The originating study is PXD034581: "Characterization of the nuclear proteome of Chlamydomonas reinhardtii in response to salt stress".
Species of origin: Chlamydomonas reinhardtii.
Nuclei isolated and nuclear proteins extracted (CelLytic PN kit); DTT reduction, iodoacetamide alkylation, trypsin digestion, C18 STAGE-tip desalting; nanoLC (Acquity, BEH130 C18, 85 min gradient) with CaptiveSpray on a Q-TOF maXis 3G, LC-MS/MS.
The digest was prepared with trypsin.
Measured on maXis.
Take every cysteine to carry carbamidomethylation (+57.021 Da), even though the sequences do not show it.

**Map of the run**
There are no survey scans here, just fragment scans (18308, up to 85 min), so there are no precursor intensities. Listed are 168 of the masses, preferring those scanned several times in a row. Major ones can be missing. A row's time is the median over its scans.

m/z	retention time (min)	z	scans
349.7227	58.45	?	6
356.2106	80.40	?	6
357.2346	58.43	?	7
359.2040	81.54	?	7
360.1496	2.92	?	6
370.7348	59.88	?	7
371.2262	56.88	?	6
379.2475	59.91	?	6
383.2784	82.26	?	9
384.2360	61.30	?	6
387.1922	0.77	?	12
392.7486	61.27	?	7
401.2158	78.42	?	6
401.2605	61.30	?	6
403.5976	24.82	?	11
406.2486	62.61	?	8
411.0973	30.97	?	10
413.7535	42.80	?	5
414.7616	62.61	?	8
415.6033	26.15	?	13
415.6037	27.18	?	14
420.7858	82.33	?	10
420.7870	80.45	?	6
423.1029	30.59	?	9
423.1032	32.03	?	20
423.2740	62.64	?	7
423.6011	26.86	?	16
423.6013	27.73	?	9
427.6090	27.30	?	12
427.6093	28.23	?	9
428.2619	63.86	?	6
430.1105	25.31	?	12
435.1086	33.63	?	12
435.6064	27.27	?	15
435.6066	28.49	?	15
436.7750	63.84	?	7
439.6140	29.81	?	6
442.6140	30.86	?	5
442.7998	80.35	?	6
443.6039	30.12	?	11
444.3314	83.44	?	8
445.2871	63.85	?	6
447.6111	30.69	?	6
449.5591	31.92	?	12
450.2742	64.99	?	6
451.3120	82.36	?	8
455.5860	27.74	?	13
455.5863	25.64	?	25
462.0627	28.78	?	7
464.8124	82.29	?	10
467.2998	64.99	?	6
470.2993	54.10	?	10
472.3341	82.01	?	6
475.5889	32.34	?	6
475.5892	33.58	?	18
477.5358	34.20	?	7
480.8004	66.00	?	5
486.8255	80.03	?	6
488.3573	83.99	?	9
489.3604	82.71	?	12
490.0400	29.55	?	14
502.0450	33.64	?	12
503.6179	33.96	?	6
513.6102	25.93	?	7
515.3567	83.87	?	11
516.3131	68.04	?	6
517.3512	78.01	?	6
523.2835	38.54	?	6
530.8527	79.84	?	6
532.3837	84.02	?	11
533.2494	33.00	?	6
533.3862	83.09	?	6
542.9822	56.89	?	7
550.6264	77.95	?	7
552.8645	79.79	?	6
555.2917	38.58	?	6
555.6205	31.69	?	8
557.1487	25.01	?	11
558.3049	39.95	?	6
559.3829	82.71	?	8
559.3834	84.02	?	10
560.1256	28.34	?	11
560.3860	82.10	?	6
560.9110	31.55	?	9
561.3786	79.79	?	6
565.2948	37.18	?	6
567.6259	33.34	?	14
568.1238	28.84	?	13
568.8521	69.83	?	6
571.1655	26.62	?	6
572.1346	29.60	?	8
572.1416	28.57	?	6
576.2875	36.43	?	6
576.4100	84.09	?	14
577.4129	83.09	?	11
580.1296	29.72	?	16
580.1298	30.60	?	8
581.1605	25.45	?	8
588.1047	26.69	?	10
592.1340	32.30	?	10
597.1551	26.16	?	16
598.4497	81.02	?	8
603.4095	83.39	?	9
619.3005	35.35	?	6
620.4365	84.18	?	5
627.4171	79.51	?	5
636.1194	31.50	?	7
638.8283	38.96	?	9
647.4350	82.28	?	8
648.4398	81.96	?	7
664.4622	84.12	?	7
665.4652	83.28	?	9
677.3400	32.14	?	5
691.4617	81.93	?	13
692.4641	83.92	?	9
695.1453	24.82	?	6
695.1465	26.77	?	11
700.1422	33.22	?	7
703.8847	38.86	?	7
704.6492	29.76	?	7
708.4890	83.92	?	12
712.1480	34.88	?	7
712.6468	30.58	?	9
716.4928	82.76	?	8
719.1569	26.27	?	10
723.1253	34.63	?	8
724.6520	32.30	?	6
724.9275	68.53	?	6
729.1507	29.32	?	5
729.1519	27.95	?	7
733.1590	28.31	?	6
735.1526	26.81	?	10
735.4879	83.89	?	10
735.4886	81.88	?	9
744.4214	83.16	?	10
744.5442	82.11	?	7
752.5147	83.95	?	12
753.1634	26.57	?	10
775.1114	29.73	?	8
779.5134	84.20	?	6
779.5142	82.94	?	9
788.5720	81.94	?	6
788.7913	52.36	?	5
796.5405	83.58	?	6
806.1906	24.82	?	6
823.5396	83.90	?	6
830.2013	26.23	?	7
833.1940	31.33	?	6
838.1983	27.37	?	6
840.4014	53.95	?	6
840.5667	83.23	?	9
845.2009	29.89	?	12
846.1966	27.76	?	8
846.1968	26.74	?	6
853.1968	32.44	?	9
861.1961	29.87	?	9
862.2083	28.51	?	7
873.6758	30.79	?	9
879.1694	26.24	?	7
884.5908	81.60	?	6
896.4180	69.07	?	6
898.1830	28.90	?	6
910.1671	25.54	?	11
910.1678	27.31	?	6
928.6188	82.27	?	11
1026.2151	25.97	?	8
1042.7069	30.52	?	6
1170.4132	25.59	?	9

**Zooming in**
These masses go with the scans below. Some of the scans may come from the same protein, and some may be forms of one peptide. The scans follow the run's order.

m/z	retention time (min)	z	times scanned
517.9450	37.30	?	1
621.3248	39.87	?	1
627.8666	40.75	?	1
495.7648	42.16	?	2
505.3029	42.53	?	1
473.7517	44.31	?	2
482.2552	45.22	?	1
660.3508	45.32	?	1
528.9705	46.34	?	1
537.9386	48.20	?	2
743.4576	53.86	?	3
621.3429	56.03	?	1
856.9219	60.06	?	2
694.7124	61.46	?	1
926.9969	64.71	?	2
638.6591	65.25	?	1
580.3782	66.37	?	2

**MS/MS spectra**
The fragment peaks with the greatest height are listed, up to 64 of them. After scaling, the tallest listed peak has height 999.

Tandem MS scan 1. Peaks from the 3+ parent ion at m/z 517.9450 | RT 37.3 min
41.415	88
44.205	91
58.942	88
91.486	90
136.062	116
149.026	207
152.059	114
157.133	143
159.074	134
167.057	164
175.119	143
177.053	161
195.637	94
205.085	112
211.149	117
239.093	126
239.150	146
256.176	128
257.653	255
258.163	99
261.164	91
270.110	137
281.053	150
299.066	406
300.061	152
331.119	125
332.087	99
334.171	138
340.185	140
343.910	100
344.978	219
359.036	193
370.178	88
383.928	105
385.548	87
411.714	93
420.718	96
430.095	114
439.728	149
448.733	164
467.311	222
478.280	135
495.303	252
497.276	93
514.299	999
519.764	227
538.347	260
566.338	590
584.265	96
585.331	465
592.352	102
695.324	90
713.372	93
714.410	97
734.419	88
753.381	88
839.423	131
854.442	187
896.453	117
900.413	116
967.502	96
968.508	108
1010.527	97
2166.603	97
Labelled peaks:
175.119 → y1
239.150 → b2-NH3
256.176 → b2
257.653 → y4(2+)
340.185 → int. PLE
411.714 → b9-NH3(2+)
439.728 → b10-H2O(2+)
448.733 → b10(2+)
467.311 → a5
478.280 → b5-NH3
495.303 → b5
497.276 → y4-NH3
514.299 → y4
519.764 → b12(2+)
538.347 → a6
566.338 → b6
585.331 → y5
839.423 → b9
896.453 → b10
967.502 → b11
968.508 → b11 M+1
Potential peptides:
#1 VRPAAATGDGAAPLER 99%
Protein: Endonuclease/exonuclease/phosphatase domain-containing protein (CHLRE_07g330900v5, A0A2K3DJY3)

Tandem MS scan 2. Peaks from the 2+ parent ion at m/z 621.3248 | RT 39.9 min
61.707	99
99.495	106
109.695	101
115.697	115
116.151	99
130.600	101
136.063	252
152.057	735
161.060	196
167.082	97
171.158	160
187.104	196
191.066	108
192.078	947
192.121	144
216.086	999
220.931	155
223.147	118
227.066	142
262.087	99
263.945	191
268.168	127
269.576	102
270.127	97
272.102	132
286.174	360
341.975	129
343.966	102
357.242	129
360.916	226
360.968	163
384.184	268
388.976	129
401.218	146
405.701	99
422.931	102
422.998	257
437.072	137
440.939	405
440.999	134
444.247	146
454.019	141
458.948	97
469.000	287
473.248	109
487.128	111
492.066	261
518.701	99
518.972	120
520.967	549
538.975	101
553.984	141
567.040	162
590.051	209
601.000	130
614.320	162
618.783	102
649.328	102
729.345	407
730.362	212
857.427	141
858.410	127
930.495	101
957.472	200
Labelled peaks:
187.104 → b2
268.168 → b3-H2O
286.174 → b3
384.184 → y3-NH3
401.218 → y3
614.320 → y6
729.345 → y7
Potential peptides:
#1 VSVVQDAAAPER 90%
Protein: Endonuclease/exonuclease/phosphatase domain-containing protein (CHLRE_07g330900v5, A0A2K3DJY3)

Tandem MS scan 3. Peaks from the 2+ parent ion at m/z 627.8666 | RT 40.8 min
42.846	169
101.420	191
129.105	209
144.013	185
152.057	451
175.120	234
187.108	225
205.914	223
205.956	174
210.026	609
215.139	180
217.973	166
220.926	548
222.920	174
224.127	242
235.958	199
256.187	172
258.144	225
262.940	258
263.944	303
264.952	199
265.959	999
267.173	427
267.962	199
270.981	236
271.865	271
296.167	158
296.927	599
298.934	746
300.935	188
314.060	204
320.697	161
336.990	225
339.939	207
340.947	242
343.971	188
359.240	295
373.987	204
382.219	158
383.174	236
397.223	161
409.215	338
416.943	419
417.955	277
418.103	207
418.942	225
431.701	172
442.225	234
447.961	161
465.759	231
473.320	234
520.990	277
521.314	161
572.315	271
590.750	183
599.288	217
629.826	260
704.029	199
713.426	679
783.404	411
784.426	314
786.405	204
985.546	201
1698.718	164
Labelled peaks:
175.120 → y1
320.697 → y6-H2O(2+)
359.240 → y3
783.404 → b7
985.546 → y9
Potential peptides:
#1 IRQQAADLIAR 90%
Protein: Uncharacterized protein (CHLRE_12g494100v5, A0A2K3D1T9)

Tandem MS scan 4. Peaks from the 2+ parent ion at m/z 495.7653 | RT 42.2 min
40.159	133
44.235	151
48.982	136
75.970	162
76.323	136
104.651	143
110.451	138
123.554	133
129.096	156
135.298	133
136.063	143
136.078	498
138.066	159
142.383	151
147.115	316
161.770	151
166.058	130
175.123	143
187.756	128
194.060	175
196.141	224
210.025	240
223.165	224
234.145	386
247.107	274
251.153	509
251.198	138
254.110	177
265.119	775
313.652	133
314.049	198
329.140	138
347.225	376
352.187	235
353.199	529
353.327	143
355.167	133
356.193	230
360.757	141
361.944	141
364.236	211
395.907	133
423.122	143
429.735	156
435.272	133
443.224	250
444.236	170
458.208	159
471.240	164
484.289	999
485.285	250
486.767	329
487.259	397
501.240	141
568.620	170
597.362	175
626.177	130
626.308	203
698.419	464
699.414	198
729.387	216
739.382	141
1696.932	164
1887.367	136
Labelled peaks:
136.078 → imm(Y)
147.115 → y1
234.145 → y2
265.119 → a2
313.652 → b5-H2O(2+)
347.225 → y3
364.236 → int. IHL
484.289 → y4
486.767 → parent-H2O(2+)
487.259 → parent-NH3(2+)
597.362 → y5
698.419 → y6
739.382 → b6-H2O
Potential peptides:
#1 EYTIHLSK 99%
Protein: Large ribosomal subunit protein eL31 (RPL31, P45841)

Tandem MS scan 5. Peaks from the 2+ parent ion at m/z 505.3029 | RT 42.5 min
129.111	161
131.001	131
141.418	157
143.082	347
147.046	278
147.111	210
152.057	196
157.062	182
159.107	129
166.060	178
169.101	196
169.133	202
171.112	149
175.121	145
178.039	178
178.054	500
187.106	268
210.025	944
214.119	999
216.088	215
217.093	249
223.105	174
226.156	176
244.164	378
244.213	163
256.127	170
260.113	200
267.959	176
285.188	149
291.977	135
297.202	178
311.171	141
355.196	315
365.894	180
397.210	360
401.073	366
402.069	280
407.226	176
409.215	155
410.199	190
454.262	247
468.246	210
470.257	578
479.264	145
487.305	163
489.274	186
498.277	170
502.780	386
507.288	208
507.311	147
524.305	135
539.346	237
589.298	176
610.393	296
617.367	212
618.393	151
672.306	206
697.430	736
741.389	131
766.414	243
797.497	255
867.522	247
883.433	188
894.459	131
Labelled peaks:
143.082 → b2
147.111 → y1
214.119 → b3
244.164 → y2
256.127 → int. SAP
355.196 → int. VSAP
539.346 → y5
610.393 → y6
697.430 → y7
867.522 → y9
Potential peptides:
#1 AAAVSAPVVPK 99%
Protein: TPX2 C-terminal domain-containing protein (CHLRE_11g482850v5, A0A2K3D8V9)

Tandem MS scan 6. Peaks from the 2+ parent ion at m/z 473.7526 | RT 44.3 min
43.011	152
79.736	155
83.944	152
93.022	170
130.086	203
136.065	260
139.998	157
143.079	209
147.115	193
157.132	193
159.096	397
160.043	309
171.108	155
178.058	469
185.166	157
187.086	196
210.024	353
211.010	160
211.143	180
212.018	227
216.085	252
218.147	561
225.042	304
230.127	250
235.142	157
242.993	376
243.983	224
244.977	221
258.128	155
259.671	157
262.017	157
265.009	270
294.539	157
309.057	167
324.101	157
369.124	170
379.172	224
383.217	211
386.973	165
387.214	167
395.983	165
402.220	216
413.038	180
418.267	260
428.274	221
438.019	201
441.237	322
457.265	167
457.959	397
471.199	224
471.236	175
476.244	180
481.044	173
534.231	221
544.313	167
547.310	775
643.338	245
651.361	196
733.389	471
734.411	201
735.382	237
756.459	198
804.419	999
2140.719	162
Labelled peaks:
130.086 → y1-NH3
143.079 → b2
147.115 → y1
218.147 → y2
418.267 → y4
547.310 → y5
733.389 → y6
804.419 → y7
Potential peptides:
#1 AAAWETVAK 99%
Protein: Endonuclease/exonuclease/phosphatase domain-containing protein (CHLRE_07g330900v5, A0A2K3DJY3)

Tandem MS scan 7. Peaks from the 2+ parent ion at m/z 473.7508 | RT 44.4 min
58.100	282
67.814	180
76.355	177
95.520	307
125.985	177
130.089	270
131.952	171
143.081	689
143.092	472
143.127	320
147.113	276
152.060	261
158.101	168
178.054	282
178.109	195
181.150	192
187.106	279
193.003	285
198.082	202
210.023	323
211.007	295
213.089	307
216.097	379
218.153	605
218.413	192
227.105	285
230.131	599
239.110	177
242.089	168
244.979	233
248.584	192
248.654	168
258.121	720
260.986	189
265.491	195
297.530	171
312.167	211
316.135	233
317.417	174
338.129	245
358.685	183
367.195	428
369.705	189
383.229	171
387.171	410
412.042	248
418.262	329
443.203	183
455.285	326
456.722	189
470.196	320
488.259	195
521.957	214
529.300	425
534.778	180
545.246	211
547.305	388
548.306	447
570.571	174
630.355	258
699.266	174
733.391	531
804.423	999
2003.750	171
Same precursor as scan 6 and at about the same time. The peaks in common include that scan's b2, y1, y2, y4, y5, y6 and y7.
Labelled peaks:
143.081 → b2
147.113 → y1
218.153 → y2
358.685 → y6-NH3(2+)
367.195 → y6(2+)
418.262 → y4
529.300 → y5-H2O
547.305 → y5
733.391 → y6
804.423 → y7
Potential peptides:
#1 AAAWETVAK 99%
Protein: Endonuclease/exonuclease/phosphatase domain-containing protein (CHLRE_07g330900v5, A0A2K3DJY3)

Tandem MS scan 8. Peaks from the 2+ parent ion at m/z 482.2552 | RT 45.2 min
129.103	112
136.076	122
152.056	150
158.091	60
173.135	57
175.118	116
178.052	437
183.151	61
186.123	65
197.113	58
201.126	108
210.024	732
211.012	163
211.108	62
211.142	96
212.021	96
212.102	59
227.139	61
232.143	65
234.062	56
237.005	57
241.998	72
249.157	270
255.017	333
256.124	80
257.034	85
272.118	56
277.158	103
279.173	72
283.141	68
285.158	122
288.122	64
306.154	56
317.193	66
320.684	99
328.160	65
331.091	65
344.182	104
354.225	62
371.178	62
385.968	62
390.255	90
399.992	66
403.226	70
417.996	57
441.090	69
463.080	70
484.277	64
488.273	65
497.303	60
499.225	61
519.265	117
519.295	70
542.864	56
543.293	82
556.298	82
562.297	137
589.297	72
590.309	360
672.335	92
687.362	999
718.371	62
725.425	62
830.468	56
Labelled peaks:
136.076 → imm(Y)
158.091 → y1-NH3
175.118 → y1
249.157 → a2
277.158 → b2
283.141 → int. PAN
306.154 → y2
344.182 → y6(2+)
519.265 → y4
590.309 → y5
687.362 → y6
Potential peptides:
#1 IYPANVMR 98%
Protein: Sigma 54 modulation/S30EA ribosomal protein C-terminal domain-containing protein (CHLRE_05g237450v5, A0A2K3DSW0)

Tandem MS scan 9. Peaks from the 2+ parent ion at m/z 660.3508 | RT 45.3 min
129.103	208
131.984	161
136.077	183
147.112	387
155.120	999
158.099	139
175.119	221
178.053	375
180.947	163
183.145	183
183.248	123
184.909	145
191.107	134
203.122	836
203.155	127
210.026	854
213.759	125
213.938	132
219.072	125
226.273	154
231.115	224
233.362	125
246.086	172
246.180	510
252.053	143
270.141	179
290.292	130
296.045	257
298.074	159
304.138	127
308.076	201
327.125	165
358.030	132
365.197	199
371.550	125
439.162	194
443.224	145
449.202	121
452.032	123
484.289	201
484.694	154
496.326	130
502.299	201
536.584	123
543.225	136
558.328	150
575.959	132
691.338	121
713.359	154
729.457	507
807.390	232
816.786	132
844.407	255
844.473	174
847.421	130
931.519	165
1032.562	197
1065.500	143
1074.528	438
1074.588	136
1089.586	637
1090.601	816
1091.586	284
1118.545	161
Labelled peaks:
129.103 → y1-H2O
147.112 → y1
203.122 → a2
231.115 → b2
246.180 → y2
484.289 → int. DVRL
729.457 → y6
931.519 → y8
1032.562 → y9
1074.528 → b10
1089.586 → y10
Potential peptides:
#1 VMGTSDVRLDVK 99%
Protein: Large ribosomal subunit protein eL31 (RPL31, P45841)

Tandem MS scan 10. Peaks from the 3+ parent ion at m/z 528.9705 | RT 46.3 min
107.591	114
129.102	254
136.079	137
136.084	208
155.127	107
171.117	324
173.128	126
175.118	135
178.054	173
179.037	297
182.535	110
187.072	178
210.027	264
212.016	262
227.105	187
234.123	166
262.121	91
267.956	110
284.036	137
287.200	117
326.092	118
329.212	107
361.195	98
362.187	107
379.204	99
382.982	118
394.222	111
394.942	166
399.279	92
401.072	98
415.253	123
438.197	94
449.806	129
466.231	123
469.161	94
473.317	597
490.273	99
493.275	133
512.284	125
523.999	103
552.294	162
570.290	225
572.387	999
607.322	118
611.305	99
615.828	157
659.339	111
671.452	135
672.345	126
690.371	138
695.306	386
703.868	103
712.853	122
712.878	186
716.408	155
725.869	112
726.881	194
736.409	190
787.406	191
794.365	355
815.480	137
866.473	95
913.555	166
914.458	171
Labelled peaks:
175.118 → y1
473.317 → y4
572.387 → y5
671.452 → y6
672.345 → b6
736.409 → y13(2+)
913.555 → y8
914.458 → b8
Potential peptides:
#1 LDDKSLNQVVGIKR 90%
Protein: Kri1-like C-terminal domain-containing protein (CHLRE_10g441450v5, A0A2K3DAJ4)

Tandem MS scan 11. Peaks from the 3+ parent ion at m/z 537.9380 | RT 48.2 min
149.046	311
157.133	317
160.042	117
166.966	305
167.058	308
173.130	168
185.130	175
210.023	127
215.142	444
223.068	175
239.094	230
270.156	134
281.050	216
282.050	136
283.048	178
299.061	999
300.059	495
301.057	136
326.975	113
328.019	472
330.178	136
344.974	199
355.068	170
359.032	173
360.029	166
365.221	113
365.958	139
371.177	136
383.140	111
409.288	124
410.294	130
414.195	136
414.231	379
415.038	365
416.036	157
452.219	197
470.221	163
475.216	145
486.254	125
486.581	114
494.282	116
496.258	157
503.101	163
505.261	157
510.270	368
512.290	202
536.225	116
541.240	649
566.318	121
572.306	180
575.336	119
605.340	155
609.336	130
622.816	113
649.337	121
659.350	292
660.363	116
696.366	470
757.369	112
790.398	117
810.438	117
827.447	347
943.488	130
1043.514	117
Labelled peaks:
330.178 → y5(2+)
414.231 → y7(2+)
452.219 → b5-H2O
470.221 → b5
494.282 → y4-H2O
512.290 → y4
659.350 → y5
810.438 → y7-NH3
827.447 → y7
1043.514 → y9
Potential peptides:
#1 VGPDTVTDPAFHVTR 75%
#2 something unlisted 25%
Protein: U3 small nucleolar ribonucleoprotein protein IMP3 (CHLRE_03g170750v5, A8IEP3), if the peptide is right

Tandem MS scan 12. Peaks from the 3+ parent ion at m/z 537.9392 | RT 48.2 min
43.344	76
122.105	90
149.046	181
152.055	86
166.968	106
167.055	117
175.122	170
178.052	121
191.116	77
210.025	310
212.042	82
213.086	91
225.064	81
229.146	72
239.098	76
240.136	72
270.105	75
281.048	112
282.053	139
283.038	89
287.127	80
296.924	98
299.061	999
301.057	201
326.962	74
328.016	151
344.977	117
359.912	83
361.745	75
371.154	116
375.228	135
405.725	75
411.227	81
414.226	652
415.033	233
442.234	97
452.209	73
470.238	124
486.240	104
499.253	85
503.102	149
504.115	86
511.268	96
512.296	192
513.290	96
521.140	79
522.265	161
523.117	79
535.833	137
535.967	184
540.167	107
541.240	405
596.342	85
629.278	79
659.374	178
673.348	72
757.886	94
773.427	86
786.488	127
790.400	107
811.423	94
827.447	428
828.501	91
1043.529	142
Labelled peaks:
175.122 → y1
371.154 → int. GPDT
375.228 → y3
414.226 → y7(2+)
452.209 → b5-H2O
512.296 → y4
522.265 → y9(2+)
629.278 → int. PDTVTD
659.374 → y5
827.447 → y7
1043.529 → y9
Potential peptides:
#1 VGPDTVTDPAFHVTR 90%
Protein: U3 small nucleolar ribonucleoprotein protein IMP3 (CHLRE_03g170750v5, A8IEP3)

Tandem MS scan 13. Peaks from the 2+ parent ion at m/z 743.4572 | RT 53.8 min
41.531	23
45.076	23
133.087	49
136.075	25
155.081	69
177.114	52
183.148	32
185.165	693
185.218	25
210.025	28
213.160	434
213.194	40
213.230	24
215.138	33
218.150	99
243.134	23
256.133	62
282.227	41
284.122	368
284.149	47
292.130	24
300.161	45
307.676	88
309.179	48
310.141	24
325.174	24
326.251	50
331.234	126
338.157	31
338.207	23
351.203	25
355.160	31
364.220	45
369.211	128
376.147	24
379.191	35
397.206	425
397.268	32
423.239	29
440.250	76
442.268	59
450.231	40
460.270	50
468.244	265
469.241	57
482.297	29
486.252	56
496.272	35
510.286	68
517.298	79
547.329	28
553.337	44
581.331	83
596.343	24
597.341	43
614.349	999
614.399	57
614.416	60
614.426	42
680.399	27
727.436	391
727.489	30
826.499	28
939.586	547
Labelled peaks: none made
Potential peptides: none found

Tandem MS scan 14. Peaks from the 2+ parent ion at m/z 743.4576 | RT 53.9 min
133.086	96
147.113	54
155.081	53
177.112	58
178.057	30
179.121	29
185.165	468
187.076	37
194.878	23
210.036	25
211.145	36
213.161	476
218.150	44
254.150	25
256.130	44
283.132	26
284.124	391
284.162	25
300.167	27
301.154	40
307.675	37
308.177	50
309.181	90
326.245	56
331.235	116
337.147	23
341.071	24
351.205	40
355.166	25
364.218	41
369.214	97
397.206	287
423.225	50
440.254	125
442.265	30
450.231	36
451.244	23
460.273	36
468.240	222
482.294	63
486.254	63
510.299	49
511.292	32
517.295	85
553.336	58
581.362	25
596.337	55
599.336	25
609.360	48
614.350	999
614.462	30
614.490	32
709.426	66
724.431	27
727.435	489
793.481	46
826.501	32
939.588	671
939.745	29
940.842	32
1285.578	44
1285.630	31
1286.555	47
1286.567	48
Labelled peaks: none made
Potential peptides: unidentified

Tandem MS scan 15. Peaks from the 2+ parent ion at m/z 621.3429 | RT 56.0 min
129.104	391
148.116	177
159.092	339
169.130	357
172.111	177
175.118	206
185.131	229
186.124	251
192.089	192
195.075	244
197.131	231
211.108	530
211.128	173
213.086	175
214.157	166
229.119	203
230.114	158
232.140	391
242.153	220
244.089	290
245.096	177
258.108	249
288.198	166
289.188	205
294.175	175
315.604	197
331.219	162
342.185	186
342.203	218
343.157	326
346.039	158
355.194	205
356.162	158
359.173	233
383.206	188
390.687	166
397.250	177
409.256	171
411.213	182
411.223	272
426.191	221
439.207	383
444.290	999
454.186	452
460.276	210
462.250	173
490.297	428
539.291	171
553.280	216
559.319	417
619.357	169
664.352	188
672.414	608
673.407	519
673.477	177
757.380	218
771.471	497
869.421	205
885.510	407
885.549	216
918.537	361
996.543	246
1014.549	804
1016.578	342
Labelled peaks:
175.118 → y1
211.108 → b2-NH3
232.140 → y2
342.203 → int. IDL
444.290 → y4
454.186 → b4-NH3
559.319 → y5
771.471 → y7
885.510 → y8
996.543 → y9-H2O
1014.549 → y9
Potential peptides:
#1 VQENVIDLVGR 99%
Protein: Uncharacterized protein (CHLRE_12g494100v5, A0A2K3D1T9)

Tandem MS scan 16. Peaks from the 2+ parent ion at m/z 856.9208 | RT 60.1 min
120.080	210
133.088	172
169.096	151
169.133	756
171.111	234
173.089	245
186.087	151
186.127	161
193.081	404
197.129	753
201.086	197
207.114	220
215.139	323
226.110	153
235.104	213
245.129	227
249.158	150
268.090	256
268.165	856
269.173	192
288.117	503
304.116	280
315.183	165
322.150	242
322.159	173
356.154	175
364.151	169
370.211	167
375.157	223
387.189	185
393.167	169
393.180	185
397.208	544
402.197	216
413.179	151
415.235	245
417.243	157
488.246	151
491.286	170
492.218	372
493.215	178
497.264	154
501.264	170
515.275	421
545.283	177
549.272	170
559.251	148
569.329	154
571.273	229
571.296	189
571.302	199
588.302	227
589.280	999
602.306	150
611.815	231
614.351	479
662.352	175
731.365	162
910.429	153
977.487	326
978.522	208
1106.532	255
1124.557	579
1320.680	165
Labelled peaks:
120.080 → imm(F)
193.081 → y2
197.129 → b2-H2O
215.139 → b2
268.165 → int. PVA
288.117 → int. AES
304.116 → y3-H2O
364.151 → int. SFE
375.157 → y4-H2O
387.189 → int. VAES
393.167 → y4
397.208 → int. PVAE
402.197 → int. TGKD
415.235 → int. FPVA
497.264 → b5-H2O
515.275 → b5
571.273 → y6-H2O
589.280 → y6
602.306 → b11-H2O(2+)
614.351 → b6
977.487 → b9
1106.532 → b10-H2O
1124.557 → b10
1320.680 → b12
Potential peptides:
#1 LTGKDVSFEFPVAESS 90%
Protein: 40S ribosomal protein S7 (CHLRE_12g498900v5, A8JGI9)

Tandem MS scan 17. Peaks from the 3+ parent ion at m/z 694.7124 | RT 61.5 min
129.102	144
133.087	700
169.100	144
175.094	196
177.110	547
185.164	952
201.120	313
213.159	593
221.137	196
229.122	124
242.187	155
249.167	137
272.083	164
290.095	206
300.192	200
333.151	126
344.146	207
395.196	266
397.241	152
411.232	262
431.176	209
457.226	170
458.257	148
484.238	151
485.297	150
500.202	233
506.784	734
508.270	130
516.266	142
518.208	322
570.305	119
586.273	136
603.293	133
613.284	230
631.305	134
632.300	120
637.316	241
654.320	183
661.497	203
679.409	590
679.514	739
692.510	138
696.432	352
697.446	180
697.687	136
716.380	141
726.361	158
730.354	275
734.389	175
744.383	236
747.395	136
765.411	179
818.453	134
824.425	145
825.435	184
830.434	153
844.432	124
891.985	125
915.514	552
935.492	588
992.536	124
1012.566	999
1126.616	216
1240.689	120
Labelled peaks:
129.102 → y1-H2O
185.164 → a2
213.159 → b2
300.192 → b3
344.146 → int. DID
431.176 → int. SDID
457.226 → int. DIDL
458.257 → y8(2+)
484.238 → b5-H2O
506.784 → y9(2+)
637.316 → int. PPAELE
730.354 → b7
818.453 → y7
825.435 → b8-H2O
891.985 → y16(2+)
915.514 → y8
935.492 → y17(2+)
1012.566 → y9
1126.616 → y10
Potential peptides:
#1 VLSSDIDLLNPPAELEKTK 90%
Protein: Small ribosomal subunit protein eS27 (RPS27, P47903)

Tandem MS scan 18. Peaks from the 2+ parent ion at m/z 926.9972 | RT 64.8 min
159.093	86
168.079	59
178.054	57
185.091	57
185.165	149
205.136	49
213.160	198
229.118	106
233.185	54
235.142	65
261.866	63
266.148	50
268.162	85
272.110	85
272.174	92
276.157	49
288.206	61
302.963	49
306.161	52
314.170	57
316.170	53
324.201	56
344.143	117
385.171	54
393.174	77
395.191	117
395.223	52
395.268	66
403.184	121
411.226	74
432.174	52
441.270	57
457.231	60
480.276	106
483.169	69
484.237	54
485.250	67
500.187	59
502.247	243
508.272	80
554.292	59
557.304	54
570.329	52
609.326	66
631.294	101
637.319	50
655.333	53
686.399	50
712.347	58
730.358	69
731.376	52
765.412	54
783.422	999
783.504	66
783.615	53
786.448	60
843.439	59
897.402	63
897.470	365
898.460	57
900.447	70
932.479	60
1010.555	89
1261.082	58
Relative to scan 17, this peptide measures about 229.14 Da lighter. Recurring here: that scan's b2 and b7. Moved by the same mass: that scan's y9 to 783.422 (y7 here), y10 to 897.470 (y8 here).
Labelled peaks:
185.165 → a2
213.160 → b2
229.118 → int. DI
266.148 → int. PPA
276.157 → y2
314.170 → int. AEL
344.143 → int. DID
395.191 → int. PPAE
403.184 → int. LSSD
411.226 → int. PAEL
457.231 → int. DIDL
484.237 → b5-H2O
502.247 → b5
637.319 → int. PPAELE
712.347 → b7-H2O
730.358 → b7
765.412 → y7-H2O
783.422 → y7
843.439 → b8
897.470 → y8
1010.555 → y9
Potential peptides:
#1 VLSSDIDLLNPPAELEK 90%
Protein: Small ribosomal subunit protein eS27 (RPS27, P47903)

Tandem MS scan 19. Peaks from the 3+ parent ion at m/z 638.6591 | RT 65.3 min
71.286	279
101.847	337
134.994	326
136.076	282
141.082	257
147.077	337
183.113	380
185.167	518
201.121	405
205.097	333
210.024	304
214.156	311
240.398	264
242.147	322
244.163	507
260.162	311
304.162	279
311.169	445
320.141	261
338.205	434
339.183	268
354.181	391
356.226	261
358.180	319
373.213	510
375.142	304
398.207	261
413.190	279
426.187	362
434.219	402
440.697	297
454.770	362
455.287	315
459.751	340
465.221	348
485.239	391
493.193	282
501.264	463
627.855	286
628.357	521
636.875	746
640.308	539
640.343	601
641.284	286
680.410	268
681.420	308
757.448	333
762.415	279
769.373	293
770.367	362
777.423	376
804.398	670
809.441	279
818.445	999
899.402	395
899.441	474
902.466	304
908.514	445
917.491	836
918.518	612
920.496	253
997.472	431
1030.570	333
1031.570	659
Labelled peaks:
244.163 → y2
373.213 → y3
413.190 → b3
440.697 → b7-H2O(2+)
501.264 → y4
769.373 → b6
818.445 → y7
917.491 → y8
997.472 → b8
Potential peptides:
#1 FQHDLQEVVGFLQEPK 90%
Protein: Uncharacterized protein (CHLRE_04g217914v5, A0A2K3DTF4)

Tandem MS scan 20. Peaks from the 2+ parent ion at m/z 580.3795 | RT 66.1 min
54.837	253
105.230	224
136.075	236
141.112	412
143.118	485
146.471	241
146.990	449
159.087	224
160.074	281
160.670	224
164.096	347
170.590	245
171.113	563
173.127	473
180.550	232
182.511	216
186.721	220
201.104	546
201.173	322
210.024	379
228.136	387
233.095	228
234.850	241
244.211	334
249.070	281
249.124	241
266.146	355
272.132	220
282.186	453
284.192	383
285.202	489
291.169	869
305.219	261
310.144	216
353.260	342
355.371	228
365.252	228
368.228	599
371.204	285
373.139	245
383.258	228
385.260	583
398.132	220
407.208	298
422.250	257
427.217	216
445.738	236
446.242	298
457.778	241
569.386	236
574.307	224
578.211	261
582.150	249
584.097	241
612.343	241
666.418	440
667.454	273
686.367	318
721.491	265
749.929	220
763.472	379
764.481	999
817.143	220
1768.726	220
Labelled peaks:
143.118 → a2
171.113 → b2
284.192 → b3
368.228 → y3-NH3
385.260 → y3
569.386 → y5
666.418 → y6
763.472 → y7
Potential peptides:
#1 AVLLPPALPLR 99%
Protein: Endonuclease/exonuclease/phosphatase domain-containing protein (CHLRE_07g330900v5, A0A2K3DJY3)

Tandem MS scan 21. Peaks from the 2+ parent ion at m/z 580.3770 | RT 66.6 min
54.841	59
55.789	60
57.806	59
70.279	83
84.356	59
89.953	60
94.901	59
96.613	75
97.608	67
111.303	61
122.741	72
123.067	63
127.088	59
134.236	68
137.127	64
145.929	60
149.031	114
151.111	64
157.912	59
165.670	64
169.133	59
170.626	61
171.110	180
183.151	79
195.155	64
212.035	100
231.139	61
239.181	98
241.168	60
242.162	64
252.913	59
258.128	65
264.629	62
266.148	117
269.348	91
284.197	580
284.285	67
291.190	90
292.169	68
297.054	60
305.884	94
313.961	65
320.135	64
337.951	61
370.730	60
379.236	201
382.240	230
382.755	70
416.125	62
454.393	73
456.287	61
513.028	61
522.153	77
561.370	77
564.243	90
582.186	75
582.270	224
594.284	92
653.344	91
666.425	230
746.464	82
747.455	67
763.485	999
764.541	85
The same precursor as scan 20 and at about the same time. Recurring here: scan 20's b2, b3, y6 and y7.
Labelled peaks:
171.110 → b2
266.148 → int. PPA
284.197 → b3
382.240 → y7(2+)
666.425 → y6
746.464 → y7-NH3
763.485 → y7
Potential peptides:
#1 AVLLPPALPLR 90%
Protein: Endonuclease/exonuclease/phosphatase domain-containing protein (CHLRE_07g330900v5, A0A2K3DJY3)

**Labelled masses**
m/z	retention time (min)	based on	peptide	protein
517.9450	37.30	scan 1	VRPAAATGDGAAPLER	Endonuclease/exonuclease/phosphatase domain-containing protein (A0A2K3DJY3)
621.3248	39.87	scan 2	VSVVQDAAAPER	Endonuclease/exonuclease/phosphatase domain-containing protein (A0A2K3DJY3)
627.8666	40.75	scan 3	IRQQAADLIAR	Uncharacterized protein (A0A2K3D1T9)
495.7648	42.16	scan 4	EYTIHLSK	RPL31
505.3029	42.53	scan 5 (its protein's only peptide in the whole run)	AAAVSAPVVPK	TPX2 C-terminal domain-containing protein (A0A2K3D8V9) (rests on one peptide)
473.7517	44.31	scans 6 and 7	AAAWETVAK	Endonuclease/exonuclease/phosphatase domain-containing protein (A0A2K3DJY3)
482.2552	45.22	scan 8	IYPANVMR	Sigma 54 modulation/S30EA ribosomal protein C-terminal domain-containing protein (A0A2K3DSW0)
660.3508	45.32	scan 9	VMGTSDVRLDVK	RPL31
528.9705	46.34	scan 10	LDDKSLNQVVGIKR	Kri1-like C-terminal domain-containing protein (A0A2K3DAJ4)
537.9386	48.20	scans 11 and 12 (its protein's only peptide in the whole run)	VGPDTVTDPAFHVTR	U3 small nucleolar ribonucleoprotein protein IMP3 (A8IEP3) (rests on one peptide)
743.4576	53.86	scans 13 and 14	unassigned	-
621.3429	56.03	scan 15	VQENVIDLVGR	Uncharacterized protein (A0A2K3D1T9)
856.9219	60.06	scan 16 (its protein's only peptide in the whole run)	LTGKDVSFEFPVAESS	40S ribosomal protein S7 (A8JGI9) (rests on one peptide)
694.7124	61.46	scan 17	VLSSDIDLLNPPAELEKTK	RPS27
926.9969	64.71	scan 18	VLSSDIDLLNPPAELEK	RPS27
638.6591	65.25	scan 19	FQHDLQEVVGFLQEPK	Uncharacterized protein (A0A2K3DTF4)
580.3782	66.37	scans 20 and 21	AVLLPPALPLR	Endonuclease/exonuclease/phosphatase domain-containing protein (A0A2K3DJY3)

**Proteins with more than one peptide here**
- Scans 1, 2, 6, 7, 20 and 21: 4 peptides of Endonuclease/exonuclease/phosphatase domain-containing protein (CHLRE_07g330900v5, A0A2K3DJY3). These scans cover residues 31-39, 89-100, 234-249 and 265-275 of its 1400 residues.
- Scans 3 and 15: 2 peptides of Uncharacterized protein (CHLRE_12g494100v5, A0A2K3D1T9). These scans cover residues 949-959 and 1033-1043 of its 1321 residues.
- Scans 4 and 9: 2 peptides of Large ribosomal subunit protein eL31 (RPL31, P45841). These scans cover residues 15-22 and 47-58 of its 116 residues.
- Scans 17 and 18: 2 peptides of Small ribosomal subunit protein eS27 (RPS27, P47903). These scans cover residues 2-20 of its 86 residues.